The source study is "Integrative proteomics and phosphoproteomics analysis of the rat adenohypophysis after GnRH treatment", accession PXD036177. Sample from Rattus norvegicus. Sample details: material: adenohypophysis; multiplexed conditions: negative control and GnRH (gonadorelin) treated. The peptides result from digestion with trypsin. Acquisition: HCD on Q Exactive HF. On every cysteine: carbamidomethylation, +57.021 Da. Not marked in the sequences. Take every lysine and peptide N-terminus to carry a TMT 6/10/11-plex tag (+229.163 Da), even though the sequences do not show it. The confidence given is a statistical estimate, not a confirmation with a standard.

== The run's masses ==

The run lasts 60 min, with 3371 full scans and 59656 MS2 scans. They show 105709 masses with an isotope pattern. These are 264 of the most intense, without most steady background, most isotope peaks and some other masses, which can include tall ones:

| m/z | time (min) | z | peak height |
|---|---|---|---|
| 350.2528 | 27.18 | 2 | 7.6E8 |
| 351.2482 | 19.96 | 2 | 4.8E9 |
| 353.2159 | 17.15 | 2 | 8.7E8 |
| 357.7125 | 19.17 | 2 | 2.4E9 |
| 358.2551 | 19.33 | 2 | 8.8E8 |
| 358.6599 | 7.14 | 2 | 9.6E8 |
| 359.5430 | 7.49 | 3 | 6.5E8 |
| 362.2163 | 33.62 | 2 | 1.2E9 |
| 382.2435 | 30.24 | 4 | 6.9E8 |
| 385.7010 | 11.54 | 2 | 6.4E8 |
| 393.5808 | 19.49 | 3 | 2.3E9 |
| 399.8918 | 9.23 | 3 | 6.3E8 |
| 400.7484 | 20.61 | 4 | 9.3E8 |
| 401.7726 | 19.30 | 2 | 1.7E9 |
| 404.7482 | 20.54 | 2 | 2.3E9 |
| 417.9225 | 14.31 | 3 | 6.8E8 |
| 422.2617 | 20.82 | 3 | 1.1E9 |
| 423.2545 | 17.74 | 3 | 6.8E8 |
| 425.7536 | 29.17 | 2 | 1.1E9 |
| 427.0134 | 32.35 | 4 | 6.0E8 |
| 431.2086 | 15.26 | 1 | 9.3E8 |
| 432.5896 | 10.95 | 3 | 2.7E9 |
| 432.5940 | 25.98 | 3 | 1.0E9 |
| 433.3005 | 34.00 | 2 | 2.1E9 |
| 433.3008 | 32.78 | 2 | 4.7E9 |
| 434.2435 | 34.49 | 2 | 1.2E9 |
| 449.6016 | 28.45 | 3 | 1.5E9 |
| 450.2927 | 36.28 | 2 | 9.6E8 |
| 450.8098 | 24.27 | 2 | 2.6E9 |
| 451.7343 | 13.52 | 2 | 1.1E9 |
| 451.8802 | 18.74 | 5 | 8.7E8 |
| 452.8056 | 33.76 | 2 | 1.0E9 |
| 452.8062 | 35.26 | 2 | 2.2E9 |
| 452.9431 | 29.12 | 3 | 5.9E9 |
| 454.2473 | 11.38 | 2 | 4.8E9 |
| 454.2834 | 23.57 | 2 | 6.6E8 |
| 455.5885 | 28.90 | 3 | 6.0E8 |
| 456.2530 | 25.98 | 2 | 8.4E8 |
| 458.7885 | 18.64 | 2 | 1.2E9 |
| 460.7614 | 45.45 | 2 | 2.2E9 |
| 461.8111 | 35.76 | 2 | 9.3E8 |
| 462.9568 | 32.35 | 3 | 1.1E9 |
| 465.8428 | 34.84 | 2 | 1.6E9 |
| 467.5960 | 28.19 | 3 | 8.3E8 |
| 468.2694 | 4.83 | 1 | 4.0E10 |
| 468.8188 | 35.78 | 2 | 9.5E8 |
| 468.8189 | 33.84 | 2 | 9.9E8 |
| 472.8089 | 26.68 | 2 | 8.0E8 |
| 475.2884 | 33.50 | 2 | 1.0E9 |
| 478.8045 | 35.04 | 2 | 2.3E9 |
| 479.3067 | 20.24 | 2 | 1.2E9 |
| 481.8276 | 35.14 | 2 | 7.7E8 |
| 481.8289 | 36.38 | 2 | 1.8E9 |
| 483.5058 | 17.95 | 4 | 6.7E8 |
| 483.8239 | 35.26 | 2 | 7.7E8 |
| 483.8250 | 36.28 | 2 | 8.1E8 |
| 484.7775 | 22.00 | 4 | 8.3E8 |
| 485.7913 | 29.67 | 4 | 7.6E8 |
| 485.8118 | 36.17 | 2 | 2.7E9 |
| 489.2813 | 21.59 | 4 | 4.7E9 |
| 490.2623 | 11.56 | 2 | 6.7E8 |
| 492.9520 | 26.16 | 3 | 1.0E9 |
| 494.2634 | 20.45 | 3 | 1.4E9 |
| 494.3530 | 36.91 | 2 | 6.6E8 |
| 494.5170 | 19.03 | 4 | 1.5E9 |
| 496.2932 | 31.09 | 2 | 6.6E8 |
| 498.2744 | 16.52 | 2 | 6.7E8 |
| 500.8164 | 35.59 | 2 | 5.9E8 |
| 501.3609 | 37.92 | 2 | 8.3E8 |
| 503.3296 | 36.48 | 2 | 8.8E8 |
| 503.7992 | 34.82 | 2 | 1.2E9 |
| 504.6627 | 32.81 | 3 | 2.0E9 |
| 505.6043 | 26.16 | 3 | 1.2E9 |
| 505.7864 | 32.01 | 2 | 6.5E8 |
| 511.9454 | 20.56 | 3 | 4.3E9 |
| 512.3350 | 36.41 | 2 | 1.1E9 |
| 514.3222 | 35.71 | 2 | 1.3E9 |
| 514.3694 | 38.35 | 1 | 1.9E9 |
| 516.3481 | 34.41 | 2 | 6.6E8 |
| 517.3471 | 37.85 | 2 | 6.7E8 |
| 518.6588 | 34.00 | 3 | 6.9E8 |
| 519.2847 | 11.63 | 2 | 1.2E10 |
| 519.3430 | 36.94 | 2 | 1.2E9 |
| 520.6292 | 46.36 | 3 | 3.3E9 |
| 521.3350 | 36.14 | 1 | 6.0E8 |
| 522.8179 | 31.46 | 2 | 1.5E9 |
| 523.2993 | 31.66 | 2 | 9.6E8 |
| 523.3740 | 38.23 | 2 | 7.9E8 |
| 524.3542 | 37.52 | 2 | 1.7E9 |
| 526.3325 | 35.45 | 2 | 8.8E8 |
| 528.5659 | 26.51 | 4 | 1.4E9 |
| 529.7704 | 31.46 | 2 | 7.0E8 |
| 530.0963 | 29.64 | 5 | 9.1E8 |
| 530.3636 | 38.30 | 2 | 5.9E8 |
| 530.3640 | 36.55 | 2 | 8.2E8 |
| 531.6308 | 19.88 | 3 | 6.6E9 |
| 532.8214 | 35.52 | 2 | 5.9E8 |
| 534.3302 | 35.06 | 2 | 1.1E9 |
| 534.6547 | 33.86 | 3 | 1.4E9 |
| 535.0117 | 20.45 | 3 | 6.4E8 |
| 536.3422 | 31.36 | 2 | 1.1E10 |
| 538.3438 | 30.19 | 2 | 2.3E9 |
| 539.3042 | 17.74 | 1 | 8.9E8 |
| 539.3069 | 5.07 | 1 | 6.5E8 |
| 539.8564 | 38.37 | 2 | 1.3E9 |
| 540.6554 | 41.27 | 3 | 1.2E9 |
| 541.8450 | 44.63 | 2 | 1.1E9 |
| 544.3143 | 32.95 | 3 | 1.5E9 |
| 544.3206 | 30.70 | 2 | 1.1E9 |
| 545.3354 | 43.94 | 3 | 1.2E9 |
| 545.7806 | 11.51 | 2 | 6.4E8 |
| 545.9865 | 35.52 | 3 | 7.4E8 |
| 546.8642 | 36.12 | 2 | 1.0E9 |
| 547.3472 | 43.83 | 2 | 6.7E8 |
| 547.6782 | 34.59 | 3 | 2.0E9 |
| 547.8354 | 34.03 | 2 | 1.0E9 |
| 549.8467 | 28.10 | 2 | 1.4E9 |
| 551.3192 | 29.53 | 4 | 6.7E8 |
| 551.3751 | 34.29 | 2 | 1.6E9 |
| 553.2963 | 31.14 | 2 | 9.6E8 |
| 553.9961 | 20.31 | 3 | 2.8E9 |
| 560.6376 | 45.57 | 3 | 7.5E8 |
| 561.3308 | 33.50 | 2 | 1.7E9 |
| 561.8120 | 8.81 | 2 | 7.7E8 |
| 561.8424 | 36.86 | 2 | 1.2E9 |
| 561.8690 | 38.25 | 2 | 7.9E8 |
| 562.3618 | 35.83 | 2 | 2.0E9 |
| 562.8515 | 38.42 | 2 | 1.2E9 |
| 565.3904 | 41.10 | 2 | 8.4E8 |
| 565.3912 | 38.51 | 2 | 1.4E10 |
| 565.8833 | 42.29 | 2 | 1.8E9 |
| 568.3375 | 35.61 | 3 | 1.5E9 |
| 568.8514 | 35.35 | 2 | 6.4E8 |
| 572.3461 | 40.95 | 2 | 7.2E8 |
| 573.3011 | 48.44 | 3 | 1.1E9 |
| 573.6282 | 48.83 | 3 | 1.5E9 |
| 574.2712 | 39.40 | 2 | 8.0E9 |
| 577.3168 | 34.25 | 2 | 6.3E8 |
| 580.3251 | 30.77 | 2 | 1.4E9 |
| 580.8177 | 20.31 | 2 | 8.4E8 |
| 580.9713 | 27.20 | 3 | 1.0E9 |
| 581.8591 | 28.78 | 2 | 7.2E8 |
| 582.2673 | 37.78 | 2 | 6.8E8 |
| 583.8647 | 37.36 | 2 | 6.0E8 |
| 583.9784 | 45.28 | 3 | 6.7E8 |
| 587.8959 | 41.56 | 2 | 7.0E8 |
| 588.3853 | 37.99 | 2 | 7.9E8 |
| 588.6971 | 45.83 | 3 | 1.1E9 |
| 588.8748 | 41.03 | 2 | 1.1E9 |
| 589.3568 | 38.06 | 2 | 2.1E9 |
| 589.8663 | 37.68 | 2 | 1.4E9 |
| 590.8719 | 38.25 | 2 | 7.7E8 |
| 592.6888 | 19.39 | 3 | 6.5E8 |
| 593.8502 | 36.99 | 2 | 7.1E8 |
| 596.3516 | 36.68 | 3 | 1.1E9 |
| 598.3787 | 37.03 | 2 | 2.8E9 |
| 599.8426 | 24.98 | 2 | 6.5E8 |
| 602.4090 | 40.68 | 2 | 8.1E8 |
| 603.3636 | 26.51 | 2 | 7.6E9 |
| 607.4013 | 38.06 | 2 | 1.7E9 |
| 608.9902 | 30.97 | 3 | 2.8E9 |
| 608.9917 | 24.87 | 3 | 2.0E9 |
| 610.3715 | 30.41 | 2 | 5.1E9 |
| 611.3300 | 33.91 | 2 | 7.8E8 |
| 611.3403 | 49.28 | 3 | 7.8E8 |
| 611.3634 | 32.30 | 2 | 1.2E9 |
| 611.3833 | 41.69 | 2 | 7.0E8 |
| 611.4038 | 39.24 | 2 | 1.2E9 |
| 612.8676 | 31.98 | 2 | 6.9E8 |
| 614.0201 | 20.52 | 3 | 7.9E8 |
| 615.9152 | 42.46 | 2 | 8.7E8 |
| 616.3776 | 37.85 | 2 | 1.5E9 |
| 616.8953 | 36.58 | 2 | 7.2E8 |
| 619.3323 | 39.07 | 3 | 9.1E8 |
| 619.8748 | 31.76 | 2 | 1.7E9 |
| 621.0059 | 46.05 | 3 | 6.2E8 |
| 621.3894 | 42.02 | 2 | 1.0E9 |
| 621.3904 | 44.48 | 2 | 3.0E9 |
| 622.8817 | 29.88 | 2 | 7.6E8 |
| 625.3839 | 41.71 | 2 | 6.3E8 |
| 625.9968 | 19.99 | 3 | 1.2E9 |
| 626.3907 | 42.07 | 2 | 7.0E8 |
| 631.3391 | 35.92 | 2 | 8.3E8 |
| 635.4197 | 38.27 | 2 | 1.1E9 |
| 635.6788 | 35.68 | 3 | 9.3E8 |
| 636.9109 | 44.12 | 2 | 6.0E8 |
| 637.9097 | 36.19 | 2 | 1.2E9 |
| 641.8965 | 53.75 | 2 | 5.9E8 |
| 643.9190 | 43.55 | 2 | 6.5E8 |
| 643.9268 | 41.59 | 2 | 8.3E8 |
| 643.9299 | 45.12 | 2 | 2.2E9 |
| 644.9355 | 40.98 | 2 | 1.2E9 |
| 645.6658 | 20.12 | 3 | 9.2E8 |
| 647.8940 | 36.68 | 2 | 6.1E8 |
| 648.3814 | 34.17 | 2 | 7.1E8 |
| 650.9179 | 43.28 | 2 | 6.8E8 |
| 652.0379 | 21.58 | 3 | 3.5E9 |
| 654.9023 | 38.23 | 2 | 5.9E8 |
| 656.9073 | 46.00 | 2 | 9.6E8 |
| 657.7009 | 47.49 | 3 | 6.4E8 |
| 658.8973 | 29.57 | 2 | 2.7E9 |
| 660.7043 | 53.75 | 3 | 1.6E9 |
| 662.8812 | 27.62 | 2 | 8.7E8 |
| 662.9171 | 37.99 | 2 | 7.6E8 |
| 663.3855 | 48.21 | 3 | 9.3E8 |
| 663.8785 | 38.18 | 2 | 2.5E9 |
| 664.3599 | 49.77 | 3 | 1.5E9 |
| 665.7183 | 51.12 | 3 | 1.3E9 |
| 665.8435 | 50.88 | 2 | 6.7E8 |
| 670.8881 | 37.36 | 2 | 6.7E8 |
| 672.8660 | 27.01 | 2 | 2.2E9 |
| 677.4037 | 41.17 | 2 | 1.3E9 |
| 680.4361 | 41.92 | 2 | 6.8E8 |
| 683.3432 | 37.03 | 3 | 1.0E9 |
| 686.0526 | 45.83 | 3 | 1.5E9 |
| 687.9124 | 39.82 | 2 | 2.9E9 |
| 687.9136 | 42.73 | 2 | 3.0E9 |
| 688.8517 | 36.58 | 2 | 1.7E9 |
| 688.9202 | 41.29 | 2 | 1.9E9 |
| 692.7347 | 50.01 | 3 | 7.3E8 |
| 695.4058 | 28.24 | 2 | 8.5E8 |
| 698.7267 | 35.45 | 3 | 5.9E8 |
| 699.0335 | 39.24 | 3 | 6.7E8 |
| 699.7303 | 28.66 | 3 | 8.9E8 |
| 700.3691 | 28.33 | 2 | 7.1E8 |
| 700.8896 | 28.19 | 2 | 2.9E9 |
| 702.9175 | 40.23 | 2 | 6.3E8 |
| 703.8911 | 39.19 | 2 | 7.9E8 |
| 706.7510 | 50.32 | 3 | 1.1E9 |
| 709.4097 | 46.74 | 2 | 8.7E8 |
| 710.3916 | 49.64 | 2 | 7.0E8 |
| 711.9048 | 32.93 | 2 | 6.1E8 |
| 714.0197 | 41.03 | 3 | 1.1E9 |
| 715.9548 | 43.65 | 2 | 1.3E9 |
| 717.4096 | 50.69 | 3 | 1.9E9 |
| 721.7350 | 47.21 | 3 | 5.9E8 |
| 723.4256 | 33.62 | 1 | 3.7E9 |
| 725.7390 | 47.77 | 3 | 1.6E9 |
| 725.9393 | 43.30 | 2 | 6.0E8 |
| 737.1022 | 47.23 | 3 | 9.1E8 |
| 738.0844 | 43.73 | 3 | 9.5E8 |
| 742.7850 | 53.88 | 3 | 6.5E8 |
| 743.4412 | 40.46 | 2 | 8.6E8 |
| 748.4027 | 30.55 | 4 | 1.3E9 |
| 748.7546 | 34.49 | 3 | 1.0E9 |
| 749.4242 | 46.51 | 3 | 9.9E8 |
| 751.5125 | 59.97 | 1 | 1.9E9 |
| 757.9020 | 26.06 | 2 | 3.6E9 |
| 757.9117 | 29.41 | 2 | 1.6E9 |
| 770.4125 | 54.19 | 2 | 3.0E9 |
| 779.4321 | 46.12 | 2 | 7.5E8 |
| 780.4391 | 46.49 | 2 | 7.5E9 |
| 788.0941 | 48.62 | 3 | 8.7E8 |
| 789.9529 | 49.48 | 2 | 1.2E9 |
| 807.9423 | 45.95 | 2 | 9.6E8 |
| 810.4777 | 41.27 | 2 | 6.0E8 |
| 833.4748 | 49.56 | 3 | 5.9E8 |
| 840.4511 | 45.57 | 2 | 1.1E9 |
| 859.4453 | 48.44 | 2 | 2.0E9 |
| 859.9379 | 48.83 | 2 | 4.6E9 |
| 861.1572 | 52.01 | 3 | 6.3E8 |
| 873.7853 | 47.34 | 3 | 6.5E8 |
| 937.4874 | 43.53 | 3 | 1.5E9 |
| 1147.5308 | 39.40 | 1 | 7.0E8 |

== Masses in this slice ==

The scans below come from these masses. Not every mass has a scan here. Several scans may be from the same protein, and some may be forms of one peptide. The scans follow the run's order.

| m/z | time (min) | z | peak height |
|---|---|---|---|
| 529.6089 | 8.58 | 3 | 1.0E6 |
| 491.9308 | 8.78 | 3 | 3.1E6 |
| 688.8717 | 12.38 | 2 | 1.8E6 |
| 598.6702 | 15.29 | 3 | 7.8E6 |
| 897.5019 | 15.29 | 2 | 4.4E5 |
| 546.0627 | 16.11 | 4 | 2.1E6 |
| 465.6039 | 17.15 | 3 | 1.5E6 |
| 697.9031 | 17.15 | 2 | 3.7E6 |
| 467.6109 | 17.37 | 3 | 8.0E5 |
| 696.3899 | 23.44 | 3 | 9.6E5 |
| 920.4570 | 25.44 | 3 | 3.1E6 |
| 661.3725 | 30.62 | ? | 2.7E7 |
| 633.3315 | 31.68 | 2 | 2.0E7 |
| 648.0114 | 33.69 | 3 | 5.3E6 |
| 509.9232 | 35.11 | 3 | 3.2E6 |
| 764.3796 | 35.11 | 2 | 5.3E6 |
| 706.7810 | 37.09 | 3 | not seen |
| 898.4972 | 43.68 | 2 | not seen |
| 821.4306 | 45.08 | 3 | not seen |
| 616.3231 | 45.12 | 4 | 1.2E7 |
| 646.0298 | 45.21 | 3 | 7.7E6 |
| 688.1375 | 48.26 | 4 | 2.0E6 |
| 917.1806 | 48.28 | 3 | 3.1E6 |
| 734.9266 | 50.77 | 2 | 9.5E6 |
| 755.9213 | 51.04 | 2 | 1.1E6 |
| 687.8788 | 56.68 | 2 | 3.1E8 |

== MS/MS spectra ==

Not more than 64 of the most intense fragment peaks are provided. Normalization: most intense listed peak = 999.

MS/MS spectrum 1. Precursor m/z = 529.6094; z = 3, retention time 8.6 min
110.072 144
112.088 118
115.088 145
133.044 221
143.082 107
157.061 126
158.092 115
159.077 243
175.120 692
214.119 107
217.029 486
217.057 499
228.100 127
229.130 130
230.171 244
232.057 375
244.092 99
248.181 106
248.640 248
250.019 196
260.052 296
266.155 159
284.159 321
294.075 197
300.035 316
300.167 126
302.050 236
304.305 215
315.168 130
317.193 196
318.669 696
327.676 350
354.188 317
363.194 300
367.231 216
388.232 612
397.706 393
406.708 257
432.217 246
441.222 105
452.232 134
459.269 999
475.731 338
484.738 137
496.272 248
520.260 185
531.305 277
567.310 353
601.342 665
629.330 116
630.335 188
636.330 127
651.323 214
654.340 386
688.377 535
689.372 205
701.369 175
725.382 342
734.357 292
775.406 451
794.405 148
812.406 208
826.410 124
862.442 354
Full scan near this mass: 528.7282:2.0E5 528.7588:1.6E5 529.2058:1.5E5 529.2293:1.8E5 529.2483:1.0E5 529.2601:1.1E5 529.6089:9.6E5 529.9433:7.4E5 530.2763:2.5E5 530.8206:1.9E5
Peak identities:
110.072 imm. H
112.088 imm. R-NH3
115.088 internal-AA-CO
143.082 internal-AA
158.092 y1-NH3
159.077 internal-AS
175.120 y1
214.119 internal-AAA
229.130 y2-NH3
230.171 whole tag
248.640 b2++
284.159 b3++
300.167 y3-NH3
317.193 y3
318.669 b4-H2O++
327.676 b4++
354.188 b5-H2O++
363.194 b5++
367.231 b1
388.232 y4
397.706 b6-H2O++
406.708 b6++
441.222 b7-H2O++
459.269 y5
484.738 b8-H2O++
496.272 b2
520.260 b9-H2O++
567.310 b3
601.342 y7
636.330 b4-H2O
654.340 b4
688.377 y8
725.382 b5
775.406 y9
794.405 b6-H2O
812.406 b6
862.442 y10
Top hit: HEASASSSAAAAAAR (firm)
Source protein: Protein bassoon (Bsn, O88778)

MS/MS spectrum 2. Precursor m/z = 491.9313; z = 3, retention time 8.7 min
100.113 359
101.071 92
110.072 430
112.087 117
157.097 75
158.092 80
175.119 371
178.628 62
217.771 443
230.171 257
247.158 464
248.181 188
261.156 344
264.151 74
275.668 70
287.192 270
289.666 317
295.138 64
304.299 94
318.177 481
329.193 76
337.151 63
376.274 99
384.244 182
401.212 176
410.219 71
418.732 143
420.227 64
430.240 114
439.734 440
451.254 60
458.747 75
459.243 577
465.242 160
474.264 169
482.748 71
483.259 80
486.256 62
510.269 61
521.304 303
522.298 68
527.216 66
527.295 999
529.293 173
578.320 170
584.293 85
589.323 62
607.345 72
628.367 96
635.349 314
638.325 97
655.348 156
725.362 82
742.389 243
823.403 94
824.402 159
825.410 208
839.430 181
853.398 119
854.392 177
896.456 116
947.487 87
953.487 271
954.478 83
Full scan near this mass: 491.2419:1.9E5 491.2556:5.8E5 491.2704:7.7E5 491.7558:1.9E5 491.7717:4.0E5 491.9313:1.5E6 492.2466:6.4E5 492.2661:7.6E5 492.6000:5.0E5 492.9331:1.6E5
Peak identities:
101.071 imm. Q
110.072 imm. H
112.087 imm. R-NH3
158.092 y1-NH3
175.119 y1
230.171 whole tag
261.156 b3++
264.151 y5++
287.192 b1
289.666 b4++
318.177 b5++
329.193 y3
384.244 b2
401.212 b7-H2O++
410.219 b7++
420.227 y8++
430.240 y4
439.734 y9-H2O++
465.242 b8-H2O++
486.256 parent-NH3+++
510.269 y5-NH3
521.304 b3
527.295 y5
578.320 b4
635.349 b5
638.325 y6-NH3
655.348 y6
725.362 y7-NH3
742.389 y7
839.430 y8
896.456 y9
947.487 b8
953.487 y10
Top hit: GPHGGPSQPTGPR (firm)
Source protein: Protein bassoon (Bsn, O88778)

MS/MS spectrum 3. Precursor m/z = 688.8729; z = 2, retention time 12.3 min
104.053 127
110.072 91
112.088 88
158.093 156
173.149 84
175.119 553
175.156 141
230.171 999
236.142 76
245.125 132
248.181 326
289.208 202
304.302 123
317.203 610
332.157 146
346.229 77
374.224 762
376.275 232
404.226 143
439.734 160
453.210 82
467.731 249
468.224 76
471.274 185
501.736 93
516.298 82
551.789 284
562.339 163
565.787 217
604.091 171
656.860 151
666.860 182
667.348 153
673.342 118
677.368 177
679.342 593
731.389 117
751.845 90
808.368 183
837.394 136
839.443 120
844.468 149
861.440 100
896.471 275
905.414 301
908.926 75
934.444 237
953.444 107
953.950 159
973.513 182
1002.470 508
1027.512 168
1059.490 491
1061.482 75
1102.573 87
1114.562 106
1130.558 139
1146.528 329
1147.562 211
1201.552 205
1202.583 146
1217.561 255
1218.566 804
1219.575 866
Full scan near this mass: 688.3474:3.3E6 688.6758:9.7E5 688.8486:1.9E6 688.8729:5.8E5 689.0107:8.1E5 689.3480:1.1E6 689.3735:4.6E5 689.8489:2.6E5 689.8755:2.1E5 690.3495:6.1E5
Peak identities:
112.088 imm. R-NH3
158.093 y1-NH3
175.119 y1
230.171 whole tag
404.226 y3
516.298 b3
731.389 b6
844.468 b7
861.440 y8
973.513 b8
Top hit: GTQTGGIEQTR (good)
Source protein: Spen family transcriptional repressor (Spen, F1M816)

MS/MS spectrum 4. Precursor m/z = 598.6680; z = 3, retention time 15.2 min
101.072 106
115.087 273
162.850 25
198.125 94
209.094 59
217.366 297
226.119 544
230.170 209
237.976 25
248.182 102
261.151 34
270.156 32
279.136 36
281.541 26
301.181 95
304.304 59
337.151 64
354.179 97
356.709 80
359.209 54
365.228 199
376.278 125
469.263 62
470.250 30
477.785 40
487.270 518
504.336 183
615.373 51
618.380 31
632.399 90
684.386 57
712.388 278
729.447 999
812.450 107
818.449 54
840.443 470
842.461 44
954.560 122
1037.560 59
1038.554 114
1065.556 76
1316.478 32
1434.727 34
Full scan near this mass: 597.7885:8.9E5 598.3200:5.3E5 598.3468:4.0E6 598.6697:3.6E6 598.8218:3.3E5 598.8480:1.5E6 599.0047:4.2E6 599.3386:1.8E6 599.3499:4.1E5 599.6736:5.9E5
Peak identities:
101.072 imm. Q
198.125 internal-QP-CO
226.119 internal-QP
230.170 whole tag
354.179 internal-QPQ
359.209 b1
365.228 y4++
376.278 y1
469.263 b2-H2O
470.250 b2-NH3
477.785 y6++
487.270 b2
504.336 y2
615.373 y3-NH3
632.399 y3
684.386 a4
712.388 b4
729.447 y4
812.450 a5
840.443 b5
954.560 y6
1037.560 a7
1065.556 b7
Top hit: EQPQQPQPQQK (firm)
Source protein: RCG50655 (Tfcp2, A6KCK2)

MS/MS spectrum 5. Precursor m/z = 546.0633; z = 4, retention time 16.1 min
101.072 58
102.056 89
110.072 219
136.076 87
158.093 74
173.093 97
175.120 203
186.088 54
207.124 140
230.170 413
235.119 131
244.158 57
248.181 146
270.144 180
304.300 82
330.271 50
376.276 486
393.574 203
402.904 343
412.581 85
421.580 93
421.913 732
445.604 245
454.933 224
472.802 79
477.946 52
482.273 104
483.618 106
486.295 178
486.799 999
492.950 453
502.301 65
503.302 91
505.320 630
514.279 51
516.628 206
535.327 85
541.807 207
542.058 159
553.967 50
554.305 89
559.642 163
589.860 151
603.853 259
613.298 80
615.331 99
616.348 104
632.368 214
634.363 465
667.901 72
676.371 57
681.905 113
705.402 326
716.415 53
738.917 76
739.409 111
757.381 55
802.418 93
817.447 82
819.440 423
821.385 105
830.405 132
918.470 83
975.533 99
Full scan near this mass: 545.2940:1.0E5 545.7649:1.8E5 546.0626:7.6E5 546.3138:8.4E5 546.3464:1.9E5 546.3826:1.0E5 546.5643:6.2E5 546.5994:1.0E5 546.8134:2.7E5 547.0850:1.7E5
Peak identities:
101.072 imm. Q
102.056 imm. E
110.072 imm. H
158.093 internal-GQ-CO
186.088 internal-GQ
207.124 internal-PH-CO
230.170 whole tag
235.119 internal-PH
244.158 y2-H2O++
376.276 y1
402.904 b7+++
421.913 b8+++
454.933 b9+++
486.295 b3
486.799 b5++
492.950 b10+++
505.320 y2
516.628 b11+++
535.327 b6++
541.807 parent-NH3++++
542.058 parent-NH3++++ iso1
559.642 b12+++
603.853 b7++
615.331 b4
616.348 y3-H2O
632.368 b8++
634.363 y3
681.905 b9++
705.402 y4
738.917 b10++
802.418 y5-NH3
819.440 y5
975.533 y7
Top hit: AGQEKPHGVNAEEK (firm)
Source protein: Spen family transcriptional repressor (Spen, F1M816)

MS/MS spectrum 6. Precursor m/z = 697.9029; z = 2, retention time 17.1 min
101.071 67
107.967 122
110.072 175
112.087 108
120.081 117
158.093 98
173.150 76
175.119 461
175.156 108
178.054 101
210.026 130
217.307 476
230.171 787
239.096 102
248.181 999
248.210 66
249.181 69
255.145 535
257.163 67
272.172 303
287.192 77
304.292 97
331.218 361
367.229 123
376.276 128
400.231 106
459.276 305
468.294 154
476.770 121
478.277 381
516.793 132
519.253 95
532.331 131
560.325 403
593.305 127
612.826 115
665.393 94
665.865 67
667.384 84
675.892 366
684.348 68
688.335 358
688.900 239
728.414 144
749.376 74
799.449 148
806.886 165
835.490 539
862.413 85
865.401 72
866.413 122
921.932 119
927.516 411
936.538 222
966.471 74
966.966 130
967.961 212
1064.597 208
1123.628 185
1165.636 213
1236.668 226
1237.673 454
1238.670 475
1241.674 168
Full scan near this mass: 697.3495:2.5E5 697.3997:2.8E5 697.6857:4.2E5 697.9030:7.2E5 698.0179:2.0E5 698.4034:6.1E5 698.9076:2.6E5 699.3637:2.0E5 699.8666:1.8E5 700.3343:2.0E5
Peak identities:
101.071 imm. Q
112.087 imm. R-NH3
158.093 y1-NH3
175.119 y1
230.171 whole tag
255.145 y2-NH3
272.172 y2
331.218 b1
459.276 b2
468.294 y4
532.331 a3
560.325 b3
667.384 y6
688.900 parent-H2O++
728.414 b5
799.449 b6
835.490 y8
927.516 b7
936.538 y9
1064.597 y10
1123.628 b9
Top hit: TQTPAAQPVPR (firm)
Source protein: Parafibromin (Cdc73, Q4V8C8)

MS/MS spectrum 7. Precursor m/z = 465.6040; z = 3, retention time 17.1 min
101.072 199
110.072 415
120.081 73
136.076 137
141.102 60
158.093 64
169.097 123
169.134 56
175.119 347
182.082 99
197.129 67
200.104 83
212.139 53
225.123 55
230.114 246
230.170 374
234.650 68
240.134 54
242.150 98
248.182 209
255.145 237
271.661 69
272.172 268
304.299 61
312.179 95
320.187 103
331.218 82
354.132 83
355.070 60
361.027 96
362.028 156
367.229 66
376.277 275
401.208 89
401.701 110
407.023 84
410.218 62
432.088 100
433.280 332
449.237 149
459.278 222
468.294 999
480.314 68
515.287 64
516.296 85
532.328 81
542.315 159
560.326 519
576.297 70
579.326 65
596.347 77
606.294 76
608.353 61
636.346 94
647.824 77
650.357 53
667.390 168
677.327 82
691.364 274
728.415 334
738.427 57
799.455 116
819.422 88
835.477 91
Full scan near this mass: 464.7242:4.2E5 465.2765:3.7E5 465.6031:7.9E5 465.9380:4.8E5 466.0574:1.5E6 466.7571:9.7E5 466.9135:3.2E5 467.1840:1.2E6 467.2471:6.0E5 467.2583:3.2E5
Same neutral mass as scan 6, in a different charge state and at about the same time. Recurring here: scan 6's b3, b5, b6, y1, y2, y4, y6 and y8.
Peak identities:
101.072 imm. Q
141.102 internal-PA-CO
158.093 y1-NH3
169.097 internal-PA
169.134 internal-PV-CO
175.119 y1
197.129 internal-PV
200.104 internal-AQ
230.114 internal-QT
230.170 whole tag
234.650 y4++
240.134 internal-PAA
255.145 y2-NH3
272.172 y2
331.218 b1
459.278 b2
468.294 y4
532.328 a3
542.315 b3-H2O
560.326 b3
579.326 y5-NH3
596.347 y5
650.357 y6-NH3
667.390 y6
728.415 b5
738.427 y7
799.455 b6
835.477 y8
Top hit: TQTPAAQPVPR (firm)
Source protein: Parafibromin (Cdc73, Q4V8C8)

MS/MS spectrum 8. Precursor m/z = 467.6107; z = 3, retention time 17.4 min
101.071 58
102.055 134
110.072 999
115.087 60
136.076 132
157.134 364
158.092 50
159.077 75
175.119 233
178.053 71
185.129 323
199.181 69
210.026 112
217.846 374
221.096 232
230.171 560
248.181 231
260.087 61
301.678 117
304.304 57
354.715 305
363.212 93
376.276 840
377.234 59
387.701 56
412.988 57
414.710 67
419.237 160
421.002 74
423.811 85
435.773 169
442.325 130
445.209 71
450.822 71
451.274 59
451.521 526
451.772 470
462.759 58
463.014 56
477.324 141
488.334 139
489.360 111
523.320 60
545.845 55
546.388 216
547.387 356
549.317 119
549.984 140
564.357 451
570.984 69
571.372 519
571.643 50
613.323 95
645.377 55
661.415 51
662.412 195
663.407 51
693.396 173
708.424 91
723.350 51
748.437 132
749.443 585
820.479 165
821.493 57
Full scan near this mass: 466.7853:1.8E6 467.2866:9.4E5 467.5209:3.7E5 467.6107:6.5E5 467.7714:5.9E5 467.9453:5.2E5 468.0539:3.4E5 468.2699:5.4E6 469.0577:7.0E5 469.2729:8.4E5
Peak identities:
102.055 imm. E
110.072 imm. H
230.171 whole tag
354.715 b4++
376.276 y1
419.237 b5++
442.325 b2
462.759 b6++
477.324 y2
564.357 y3
571.372 b3
693.396 y4
708.424 b4
Top hit: LVEHESTK (firm)
Source protein: Protein bassoon (Bsn, O88778)

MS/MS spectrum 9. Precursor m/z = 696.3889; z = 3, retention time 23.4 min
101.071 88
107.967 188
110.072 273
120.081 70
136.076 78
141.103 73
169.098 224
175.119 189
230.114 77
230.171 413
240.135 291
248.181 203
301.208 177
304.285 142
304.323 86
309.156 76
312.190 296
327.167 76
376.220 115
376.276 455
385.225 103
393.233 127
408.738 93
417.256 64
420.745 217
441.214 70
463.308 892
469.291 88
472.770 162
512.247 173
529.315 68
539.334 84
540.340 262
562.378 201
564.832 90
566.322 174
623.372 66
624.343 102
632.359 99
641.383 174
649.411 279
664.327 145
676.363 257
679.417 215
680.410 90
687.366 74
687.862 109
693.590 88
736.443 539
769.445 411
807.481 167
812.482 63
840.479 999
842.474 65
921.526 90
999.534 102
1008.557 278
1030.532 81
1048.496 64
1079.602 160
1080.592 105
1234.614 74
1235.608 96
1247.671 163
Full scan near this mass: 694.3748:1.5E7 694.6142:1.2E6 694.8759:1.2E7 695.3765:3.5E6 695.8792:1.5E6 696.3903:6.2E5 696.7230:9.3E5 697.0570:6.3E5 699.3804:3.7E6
Peak identities:
101.071 imm. Q
141.103 internal-PA-CO
169.098 internal-PA
230.114 internal-TQ
230.171 whole tag
240.135 internal-PAA
301.208 b1
327.167 internal-PAAS
376.276 y1
441.214 internal-PAASN
463.308 y2
469.291 b3
512.247 internal-PAASNA
540.340 b4
562.378 y3
623.372 b5-H2O
624.343 y11++
641.383 b5
649.411 y4
736.443 y5
769.445 b6
807.481 y6
812.482 a7
840.479 b7
921.526 y7
1008.557 b9
1079.602 b10
1247.671 y11
Top hit: APAATQAPAASNASSVSK (firm)
Source protein: NYN domain and retroviral integrase containing (Nynrin, M0RAC3)

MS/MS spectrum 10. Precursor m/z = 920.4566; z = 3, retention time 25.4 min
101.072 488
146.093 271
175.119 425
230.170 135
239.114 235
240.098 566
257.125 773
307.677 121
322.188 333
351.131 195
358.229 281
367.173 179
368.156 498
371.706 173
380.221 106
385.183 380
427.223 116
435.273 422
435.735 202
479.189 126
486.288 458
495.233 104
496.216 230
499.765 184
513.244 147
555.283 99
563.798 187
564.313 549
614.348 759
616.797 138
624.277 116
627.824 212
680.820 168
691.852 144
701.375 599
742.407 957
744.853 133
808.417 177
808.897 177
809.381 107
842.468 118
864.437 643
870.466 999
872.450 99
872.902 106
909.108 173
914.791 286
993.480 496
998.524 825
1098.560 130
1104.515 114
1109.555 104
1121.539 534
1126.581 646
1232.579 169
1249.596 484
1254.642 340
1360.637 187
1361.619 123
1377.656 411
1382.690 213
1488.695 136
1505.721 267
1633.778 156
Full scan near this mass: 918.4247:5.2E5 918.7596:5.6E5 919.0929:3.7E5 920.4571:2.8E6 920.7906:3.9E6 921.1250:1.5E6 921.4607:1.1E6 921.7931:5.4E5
Peak identities:
101.072 imm. Q
175.119 y1
230.170 whole tag
257.125 internal-QQ
322.188 y2
358.229 b1
385.183 internal-QQQ
435.273 y3
486.288 b2
513.244 internal-QQQQ
564.313 y4
614.348 b3
680.820 y10-NH3++
701.375 y5
742.407 b4
744.853 y11-NH3++
842.468 a5
864.437 y6
870.466 b5
872.902 y13-NH3++
993.480 y7
998.524 b6
1104.515 y8-NH3
1109.555 b7-NH3
1121.539 y8
1126.581 b7
1232.579 y9-NH3
1249.596 y9
1254.642 b8
1360.637 y10-NH3
1377.656 y10
1382.690 b9
1488.695 y11-NH3
1505.721 y11
1633.778 y12
Top hit: QQQQQQQQQQQQEYHELFR (firm)
Source protein: Serine/threonine-protein kinase SIK3 (Sik3, M0RD40)

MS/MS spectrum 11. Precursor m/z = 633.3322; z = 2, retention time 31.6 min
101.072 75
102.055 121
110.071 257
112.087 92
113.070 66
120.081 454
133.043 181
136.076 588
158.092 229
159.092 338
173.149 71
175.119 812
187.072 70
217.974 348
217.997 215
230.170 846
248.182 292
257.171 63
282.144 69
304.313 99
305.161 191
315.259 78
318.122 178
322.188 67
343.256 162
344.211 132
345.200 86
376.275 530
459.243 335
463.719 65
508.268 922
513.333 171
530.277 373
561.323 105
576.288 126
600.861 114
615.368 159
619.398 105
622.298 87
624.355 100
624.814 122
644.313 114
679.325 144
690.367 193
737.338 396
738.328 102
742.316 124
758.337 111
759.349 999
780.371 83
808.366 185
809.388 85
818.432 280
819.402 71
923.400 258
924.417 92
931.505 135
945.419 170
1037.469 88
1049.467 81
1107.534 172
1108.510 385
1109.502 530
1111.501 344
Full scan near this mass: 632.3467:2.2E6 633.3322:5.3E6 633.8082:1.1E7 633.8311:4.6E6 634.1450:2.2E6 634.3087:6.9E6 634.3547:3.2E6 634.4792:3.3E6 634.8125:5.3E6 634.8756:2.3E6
Peak identities:
101.072 imm. Q
102.055 imm. E
112.087 imm. R-NH3
133.043 imm. C(cam)
158.092 y1-NH3
175.119 y1
230.170 whole tag
315.259 a1
318.122 y2-NH3
343.256 b1
561.323 b3
576.288 y4
624.814 parent-NH3++
690.367 b4
818.432 b5
923.400 y7
931.505 b6
Top hit: LSMEQICR (firm)
Source protein: Serine/threonine-protein kinase SIK3 (Sik3, M0RD40)

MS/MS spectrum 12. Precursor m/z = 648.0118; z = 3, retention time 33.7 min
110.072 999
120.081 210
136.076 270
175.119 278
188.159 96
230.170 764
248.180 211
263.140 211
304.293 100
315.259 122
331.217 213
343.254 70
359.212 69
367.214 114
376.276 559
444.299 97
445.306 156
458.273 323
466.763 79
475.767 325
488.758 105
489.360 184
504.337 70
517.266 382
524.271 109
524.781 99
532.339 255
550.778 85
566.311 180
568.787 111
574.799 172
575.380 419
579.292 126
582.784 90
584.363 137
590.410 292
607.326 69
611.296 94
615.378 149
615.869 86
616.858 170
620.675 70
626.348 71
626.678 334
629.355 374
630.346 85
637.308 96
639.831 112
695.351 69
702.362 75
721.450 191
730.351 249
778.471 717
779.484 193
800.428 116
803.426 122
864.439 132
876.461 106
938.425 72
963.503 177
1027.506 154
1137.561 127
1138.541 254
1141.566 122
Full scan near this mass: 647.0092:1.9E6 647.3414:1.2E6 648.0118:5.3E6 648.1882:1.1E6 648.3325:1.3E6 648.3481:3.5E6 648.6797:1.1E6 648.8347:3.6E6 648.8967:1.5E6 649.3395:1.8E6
Peak identities:
110.072 imm. H
136.076 imm. Y
230.170 whole tag
315.259 a1
343.254 b1
376.276 y1
489.360 y2
582.784 b8++
590.410 y3
611.296 b9++
626.678 parent-CH4SO+++
721.450 y4
778.471 y5
864.439 b6
963.503 b7-CH4SO
1027.506 b7
Top hit: IDTM[Oxidation]GTYHGMTLK (firm)
Source protein: Parafibromin (Cdc73, Q4V8C8)

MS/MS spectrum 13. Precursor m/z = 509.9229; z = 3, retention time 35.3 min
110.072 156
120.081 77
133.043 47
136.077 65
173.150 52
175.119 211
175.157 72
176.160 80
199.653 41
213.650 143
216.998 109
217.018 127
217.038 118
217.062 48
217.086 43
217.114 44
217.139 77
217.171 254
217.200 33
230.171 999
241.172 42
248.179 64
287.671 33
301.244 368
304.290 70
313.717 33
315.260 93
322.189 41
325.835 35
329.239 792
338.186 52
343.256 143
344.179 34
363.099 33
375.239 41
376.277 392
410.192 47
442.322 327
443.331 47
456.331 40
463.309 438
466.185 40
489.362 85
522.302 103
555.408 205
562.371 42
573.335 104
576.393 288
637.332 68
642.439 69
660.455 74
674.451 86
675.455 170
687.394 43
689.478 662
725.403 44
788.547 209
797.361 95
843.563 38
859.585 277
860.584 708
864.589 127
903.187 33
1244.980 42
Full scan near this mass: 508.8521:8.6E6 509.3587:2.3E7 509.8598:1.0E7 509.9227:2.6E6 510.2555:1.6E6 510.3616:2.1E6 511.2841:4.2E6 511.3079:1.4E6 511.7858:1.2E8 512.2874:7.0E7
Peak identities:
120.081 imm. F
133.043 imm. C(cam)
175.119 y1
230.171 whole tag
301.244 a1
329.239 b1
375.239 y3
522.302 y4
573.335 b3
637.332 y5
797.361 y6
Top hit: VPM[Oxidation]ASCDFSIR (firm)
Source protein: Glucosylceramidase (Gba1, B2RYC9)

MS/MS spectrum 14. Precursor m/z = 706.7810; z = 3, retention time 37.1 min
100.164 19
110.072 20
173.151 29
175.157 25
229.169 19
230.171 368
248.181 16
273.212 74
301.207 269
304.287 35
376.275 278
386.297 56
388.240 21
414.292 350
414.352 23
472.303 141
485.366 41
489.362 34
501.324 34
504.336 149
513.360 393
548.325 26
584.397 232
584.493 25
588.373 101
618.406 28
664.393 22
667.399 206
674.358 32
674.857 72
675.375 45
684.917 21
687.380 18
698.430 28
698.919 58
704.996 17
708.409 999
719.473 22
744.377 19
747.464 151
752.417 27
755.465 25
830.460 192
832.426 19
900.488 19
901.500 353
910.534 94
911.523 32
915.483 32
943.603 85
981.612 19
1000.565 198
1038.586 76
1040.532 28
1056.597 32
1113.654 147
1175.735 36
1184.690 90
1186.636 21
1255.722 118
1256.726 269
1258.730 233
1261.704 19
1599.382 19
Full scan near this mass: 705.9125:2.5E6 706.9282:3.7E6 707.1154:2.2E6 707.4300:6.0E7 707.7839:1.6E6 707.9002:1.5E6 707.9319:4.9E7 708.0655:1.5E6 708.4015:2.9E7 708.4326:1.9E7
Peak identities:
110.072 imm. H
230.171 whole tag
376.275 y1
472.303 b4++
489.362 y2
588.373 y8++
618.406 y3
755.465 y4
943.603 b4
1175.735 y8
Top hit: LKQDPPIIHELK (good)
Source protein: DnaJ (Hsp40) homolog, subfamily B, member 4 (Dnajb4, A0A9K3Y755)
Likely interfering peptide: ALVAYYQK (2+), giving b2 414.292, y2 504.336, b3 513.360, b4 584.397, y3 667.399, b5 747.464, y4 830.460, y5 901.500, y6 1000.565, b7 1038.586, y7 1113.654

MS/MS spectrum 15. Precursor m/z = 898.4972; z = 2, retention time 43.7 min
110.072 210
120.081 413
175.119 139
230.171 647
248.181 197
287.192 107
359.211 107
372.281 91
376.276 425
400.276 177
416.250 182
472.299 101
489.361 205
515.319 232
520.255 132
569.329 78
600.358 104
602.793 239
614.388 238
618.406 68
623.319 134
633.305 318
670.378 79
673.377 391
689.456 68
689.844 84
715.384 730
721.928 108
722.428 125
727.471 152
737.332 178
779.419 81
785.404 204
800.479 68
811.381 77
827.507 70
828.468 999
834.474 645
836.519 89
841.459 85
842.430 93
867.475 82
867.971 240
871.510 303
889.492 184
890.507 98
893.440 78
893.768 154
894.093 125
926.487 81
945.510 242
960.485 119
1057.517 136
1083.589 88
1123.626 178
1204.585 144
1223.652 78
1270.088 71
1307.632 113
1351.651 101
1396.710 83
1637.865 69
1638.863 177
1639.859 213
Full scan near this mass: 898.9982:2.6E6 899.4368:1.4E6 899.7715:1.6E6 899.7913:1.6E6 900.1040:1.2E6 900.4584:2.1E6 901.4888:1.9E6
Peak identities:
120.081 imm. F
230.171 whole tag
287.192 b1
372.281 a2
376.276 y1
400.276 b2
489.361 y2
618.406 y3
673.377 b5
889.492 parent-H2O++
960.485 b8
1123.626 y8
1307.632 b11
1396.710 y11
Top hit: GIGTDSAEFAELK (firm)
Source protein: CAP-Gly domain-containing linker protein 1 (Clip1, Q9JK25)

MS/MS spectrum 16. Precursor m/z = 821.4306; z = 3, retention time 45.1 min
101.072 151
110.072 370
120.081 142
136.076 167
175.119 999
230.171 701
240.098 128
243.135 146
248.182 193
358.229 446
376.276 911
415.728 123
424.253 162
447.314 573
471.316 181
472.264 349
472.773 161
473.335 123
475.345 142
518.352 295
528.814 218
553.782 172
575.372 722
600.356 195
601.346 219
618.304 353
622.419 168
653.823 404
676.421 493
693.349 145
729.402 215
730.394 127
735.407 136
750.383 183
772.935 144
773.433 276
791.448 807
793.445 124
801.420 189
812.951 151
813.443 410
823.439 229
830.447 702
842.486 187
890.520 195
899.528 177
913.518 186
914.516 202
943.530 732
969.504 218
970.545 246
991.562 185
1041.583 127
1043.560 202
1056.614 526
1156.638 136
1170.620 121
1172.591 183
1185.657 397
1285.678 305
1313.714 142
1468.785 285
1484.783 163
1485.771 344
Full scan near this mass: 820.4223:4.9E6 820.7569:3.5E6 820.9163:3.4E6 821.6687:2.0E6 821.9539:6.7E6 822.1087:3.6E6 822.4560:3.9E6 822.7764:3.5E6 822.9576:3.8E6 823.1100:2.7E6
Peak identities:
110.072 imm. H
120.081 imm. F
136.076 imm. Y
230.171 whole tag
376.276 y1
424.253 b2
475.345 y2
553.782 b8++
618.304 b9++
622.419 y3
653.823 b10++
693.349 b5
899.528 y5
969.504 b7
970.545 y6
1156.638 y7
Top hit: GHPGDIYHEAWANYFVK (firm)
Source protein: Glucosylceramidase (Gba1, B2RYC9)

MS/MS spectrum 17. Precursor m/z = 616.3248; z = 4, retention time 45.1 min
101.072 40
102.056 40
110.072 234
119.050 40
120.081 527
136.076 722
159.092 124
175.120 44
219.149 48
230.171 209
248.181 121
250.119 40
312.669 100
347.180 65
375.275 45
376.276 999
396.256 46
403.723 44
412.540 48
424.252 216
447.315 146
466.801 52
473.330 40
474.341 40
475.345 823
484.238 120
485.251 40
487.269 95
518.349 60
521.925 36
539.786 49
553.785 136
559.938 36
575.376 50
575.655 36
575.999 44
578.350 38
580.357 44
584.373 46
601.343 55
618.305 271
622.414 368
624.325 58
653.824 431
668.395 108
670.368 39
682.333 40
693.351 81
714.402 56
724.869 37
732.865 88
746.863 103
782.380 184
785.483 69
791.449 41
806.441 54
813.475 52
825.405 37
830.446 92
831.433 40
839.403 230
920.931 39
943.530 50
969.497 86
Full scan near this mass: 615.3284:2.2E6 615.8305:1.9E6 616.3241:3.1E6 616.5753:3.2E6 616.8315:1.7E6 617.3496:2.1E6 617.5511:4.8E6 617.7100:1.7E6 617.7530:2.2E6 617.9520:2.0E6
The same neutral mass as scan 16, at another charge and at about the same time. Shared peaks include scan 16's b5, b7, b8++, b9++, b10++, y1, y2 and y3.
Peak identities:
102.056 imm. E
110.072 imm. H
120.081 imm. F
136.076 imm. Y
159.092 imm. W
230.171 whole tag
347.180 b5++
376.276 y1
396.256 a2
403.723 b6++
412.540 b9+++
424.252 b2
475.345 y2
485.251 b7++
521.925 b12+++
553.785 b8++
559.938 b13+++
618.305 b9++
622.414 y3
653.824 b10++
693.351 b5
746.863 b11++
782.380 b12++
785.483 y4
806.441 b6
839.403 b13++
920.931 b14++
969.497 b7
Top hit: GHPGDIYHEAWANYFVK (firm)
Source protein: Glucosylceramidase (Gba1, B2RYC9)

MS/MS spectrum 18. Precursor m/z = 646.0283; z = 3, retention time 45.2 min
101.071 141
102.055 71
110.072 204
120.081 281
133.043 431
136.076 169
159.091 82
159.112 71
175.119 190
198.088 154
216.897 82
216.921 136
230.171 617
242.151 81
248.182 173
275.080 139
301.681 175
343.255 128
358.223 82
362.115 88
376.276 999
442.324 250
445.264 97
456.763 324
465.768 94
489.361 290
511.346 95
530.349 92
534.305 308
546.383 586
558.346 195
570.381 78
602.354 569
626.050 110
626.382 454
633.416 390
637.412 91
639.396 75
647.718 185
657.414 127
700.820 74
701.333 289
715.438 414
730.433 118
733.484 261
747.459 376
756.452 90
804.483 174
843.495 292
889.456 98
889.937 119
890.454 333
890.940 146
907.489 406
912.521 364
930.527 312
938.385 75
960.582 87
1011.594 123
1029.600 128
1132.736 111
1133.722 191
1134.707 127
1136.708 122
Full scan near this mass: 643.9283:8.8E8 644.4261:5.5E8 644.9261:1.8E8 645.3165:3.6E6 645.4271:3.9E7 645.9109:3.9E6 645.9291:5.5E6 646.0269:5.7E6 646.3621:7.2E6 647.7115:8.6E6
Peak identities:
101.071 imm. Q
133.043 imm. C(cam)
230.171 whole tag
242.151 internal-LQ
275.080 internal-CN
343.255 b1
362.115 internal-CNS
376.276 y1
442.324 b2
489.361 y2
546.383 y3
602.354 b3
633.416 y4
715.438 b4
730.433 y5-NH3
747.459 y5
843.495 b5
890.454 y6-NH3
907.489 y6
912.521 b6-H2O
930.527 b6
1011.594 b7-H2O
1029.600 b7
Top hit: LVCLQSVCNSGLK (good)
Source protein: Vacuolar protein sorting-associated protein 33A (Vps33a, A0A9K3Y802)

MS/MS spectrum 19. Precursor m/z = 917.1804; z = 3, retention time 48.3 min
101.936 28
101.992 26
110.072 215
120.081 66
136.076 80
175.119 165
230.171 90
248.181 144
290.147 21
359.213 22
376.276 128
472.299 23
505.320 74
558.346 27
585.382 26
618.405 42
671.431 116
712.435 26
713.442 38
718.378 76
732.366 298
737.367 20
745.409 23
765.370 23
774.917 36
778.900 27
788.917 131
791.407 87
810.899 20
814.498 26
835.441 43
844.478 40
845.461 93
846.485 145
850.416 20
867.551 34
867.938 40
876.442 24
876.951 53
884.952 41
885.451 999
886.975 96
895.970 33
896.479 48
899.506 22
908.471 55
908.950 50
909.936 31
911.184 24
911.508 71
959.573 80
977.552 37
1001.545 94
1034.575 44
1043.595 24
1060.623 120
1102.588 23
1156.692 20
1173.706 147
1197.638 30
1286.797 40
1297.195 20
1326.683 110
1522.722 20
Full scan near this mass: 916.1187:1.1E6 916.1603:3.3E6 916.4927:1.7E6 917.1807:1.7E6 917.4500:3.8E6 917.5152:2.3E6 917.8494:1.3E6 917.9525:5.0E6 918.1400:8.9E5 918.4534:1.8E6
Peak identities:
110.072 imm. H
136.076 imm. Y
230.171 whole tag
359.213 b1
376.276 y1
472.299 b2
505.320 y2
585.382 b3
618.405 y3
712.435 y10++
713.442 b4
732.366 b10++
788.917 b11++
814.498 b5
845.461 b12++
846.485 y5
895.970 b13++
896.479 b13++ iso1
911.184 parent-H2O+++
911.508 parent-NH3+++
959.573 y6
977.552 b6
1034.575 b7
1043.595 y7-NH3
1060.623 y7
1156.692 y8-NH3
1173.706 y8
1197.638 b8
1286.797 y9
1326.683 b9
Top hit: EILQTYGYEHILTLNNLEK (firm)
Source protein: Vacuolar protein sorting-associated protein 33A (Vps33a, A0A9K3Y802)

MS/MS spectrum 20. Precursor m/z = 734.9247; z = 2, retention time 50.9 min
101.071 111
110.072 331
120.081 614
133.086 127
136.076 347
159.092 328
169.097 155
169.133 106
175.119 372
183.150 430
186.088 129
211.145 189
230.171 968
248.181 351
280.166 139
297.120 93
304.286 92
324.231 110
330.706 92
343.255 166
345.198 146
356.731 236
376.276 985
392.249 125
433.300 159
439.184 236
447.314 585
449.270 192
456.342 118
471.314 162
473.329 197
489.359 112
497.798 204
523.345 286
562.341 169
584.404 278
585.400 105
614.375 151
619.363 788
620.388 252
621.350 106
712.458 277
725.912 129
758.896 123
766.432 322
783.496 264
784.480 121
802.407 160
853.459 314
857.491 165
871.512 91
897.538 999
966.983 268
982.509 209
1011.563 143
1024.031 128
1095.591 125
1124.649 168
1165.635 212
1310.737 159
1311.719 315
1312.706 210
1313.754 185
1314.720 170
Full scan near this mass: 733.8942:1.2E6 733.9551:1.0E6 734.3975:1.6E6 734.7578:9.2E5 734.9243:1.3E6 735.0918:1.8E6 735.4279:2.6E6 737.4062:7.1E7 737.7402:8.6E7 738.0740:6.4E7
Peak identities:
120.081 imm. F
136.076 imm. Y
175.119 y1
230.171 whole tag
345.198 b1
614.375 b4
725.912 parent-H2O++
784.480 b6
871.512 b7
1011.563 y9
1124.649 y10
Top hit: DLGVLGSFIYR (good)
Source protein: Vacuolar protein sorting-associated protein 33A (Vps33a, A0A9K3Y802)

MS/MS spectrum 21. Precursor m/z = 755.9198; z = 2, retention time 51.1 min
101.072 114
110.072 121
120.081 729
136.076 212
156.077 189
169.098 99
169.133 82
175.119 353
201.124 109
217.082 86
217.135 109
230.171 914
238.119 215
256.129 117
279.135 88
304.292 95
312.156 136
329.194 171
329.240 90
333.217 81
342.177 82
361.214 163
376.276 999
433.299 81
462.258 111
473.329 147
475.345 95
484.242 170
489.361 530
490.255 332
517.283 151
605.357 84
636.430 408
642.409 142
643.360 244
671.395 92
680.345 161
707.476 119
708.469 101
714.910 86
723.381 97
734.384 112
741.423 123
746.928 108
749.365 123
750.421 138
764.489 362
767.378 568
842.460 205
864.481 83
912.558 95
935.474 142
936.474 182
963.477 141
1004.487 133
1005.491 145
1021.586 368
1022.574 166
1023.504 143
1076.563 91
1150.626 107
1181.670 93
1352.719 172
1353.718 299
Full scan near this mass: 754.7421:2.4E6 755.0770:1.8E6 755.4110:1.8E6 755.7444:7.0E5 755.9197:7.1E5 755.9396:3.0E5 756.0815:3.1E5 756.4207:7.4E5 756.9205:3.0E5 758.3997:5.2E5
Peak identities:
101.072 imm. Q
120.081 imm. F
175.119 y1
230.171 whole tag
333.217 a1
361.214 b1
462.258 a2
490.255 b2
734.384 b4
963.477 b6
1021.586 y8
1076.563 b7
1150.626 y9
Top hit: MEPFTQIFLR (firm)
Source protein: WD repeat and FYVE domain-containing protein 3 (Wdfy3, A0A8I6A7K7)

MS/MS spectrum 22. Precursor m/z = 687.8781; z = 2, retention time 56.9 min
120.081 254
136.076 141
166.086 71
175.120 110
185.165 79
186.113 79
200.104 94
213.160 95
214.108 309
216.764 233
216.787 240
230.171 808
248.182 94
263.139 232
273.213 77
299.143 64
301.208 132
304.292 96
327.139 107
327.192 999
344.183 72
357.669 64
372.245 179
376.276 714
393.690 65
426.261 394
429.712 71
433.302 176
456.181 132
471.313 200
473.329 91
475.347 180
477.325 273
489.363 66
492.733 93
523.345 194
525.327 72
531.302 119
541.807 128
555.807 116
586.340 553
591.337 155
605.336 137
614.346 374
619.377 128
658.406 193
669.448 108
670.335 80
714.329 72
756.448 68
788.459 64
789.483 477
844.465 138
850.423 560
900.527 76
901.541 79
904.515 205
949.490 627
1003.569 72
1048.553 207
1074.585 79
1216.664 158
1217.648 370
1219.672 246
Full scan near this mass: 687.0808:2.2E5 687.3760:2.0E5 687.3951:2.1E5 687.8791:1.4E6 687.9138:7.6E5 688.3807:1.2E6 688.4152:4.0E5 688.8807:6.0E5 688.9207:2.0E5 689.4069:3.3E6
Peak identities: no assignments
Top hit: unassigned

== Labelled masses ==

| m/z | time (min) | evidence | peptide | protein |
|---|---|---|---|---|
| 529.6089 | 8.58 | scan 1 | HEASASSSAAAAAAR | Bsn |
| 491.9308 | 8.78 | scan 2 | GPHGGPSQPTGPR | Bsn |
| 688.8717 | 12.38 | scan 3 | GTQTGGIEQTR | Spen |
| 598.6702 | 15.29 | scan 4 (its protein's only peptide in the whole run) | EQPQQPQPQQK | Tfcp2 (rests on one peptide) |
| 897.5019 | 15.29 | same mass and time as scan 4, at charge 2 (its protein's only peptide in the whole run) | EQPQQPQPQQK | Tfcp2 (rests on one peptide) |
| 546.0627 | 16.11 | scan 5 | AGQEKPHGVNAEEK | Spen |
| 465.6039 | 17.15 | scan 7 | TQTPAAQPVPR | Cdc73 |
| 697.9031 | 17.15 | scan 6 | TQTPAAQPVPR | Cdc73 |
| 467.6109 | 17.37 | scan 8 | LVEHESTK | Bsn |
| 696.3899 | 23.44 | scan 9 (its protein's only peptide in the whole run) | APAATQAPAASNASSVSK | Nynrin (rests on one peptide) |
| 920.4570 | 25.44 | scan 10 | QQQQQQQQQQQQEYHELFR | Sik3 |
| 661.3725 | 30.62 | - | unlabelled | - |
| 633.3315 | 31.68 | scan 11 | LSMEQICR | Sik3 |
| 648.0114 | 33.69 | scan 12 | IDTM[Oxidation]GTYHGMTLK | Cdc73 |
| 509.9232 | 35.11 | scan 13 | VPM[Oxidation]ASCDFSIR | Gba1 |
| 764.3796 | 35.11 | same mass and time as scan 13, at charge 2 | VPM[Oxidation]ASCDFSIR | Gba1 |
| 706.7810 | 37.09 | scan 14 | LKQDPPIIHELK | Dnajb4 |
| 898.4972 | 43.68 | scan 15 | GIGTDSAEFAELK | Clip1 |
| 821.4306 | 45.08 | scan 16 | GHPGDIYHEAWANYFVK | Gba1 |
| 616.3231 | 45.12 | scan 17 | GHPGDIYHEAWANYFVK | Gba1 |
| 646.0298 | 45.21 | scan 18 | LVCLQSVCNSGLK | Vps33a |
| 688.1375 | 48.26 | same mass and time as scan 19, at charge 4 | EILQTYGYEHILTLNNLEK | Vps33a |
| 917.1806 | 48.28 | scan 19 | EILQTYGYEHILTLNNLEK | Vps33a |
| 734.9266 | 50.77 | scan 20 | DLGVLGSFIYR | Vps33a |
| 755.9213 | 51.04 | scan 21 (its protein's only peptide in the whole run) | MEPFTQIFLR | Wdfy3 (rests on one peptide) |
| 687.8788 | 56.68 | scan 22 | unlabelled | - |

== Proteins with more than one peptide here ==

- Scans 1, 2 and 8: 3 peptides of Protein bassoon (Bsn, O88778). These scans cover residues 1205-1217, 2639-2653 and 2944-2951 of its 3938 residues.
- Scans 3 and 5: 2 peptides of Spen family transcriptional repressor (Spen, F1M816). These scans cover residues 1254-1267 and 3473-3483 of its 3744 residues.
- Scans 6, 7 and 12: 2 peptides of Parafibromin (Cdc73, Q4V8C8). These scans cover residues 309-321 and 332-342 of its 531 residues.
- Scans 10 and 11: 2 peptides of Serine/threonine-protein kinase SIK3 (Sik3, M0RD40). These scans cover residues 306-313 and 1051-1069 of its 1369 residues.
- Scans 13, 16 and 17: 2 peptides of Glucosylceramidase (Gba1, B2RYC9). These scans cover residues 140-150 and 218-234 of its 515 residues.
- Scans 18, 19 and 20: 3 peptides of Vacuolar protein sorting-associated protein 33A (Vps33a, A0A9K3Y802). These scans cover residues 127-137, 410-422 and 432-450 of its 597 residues.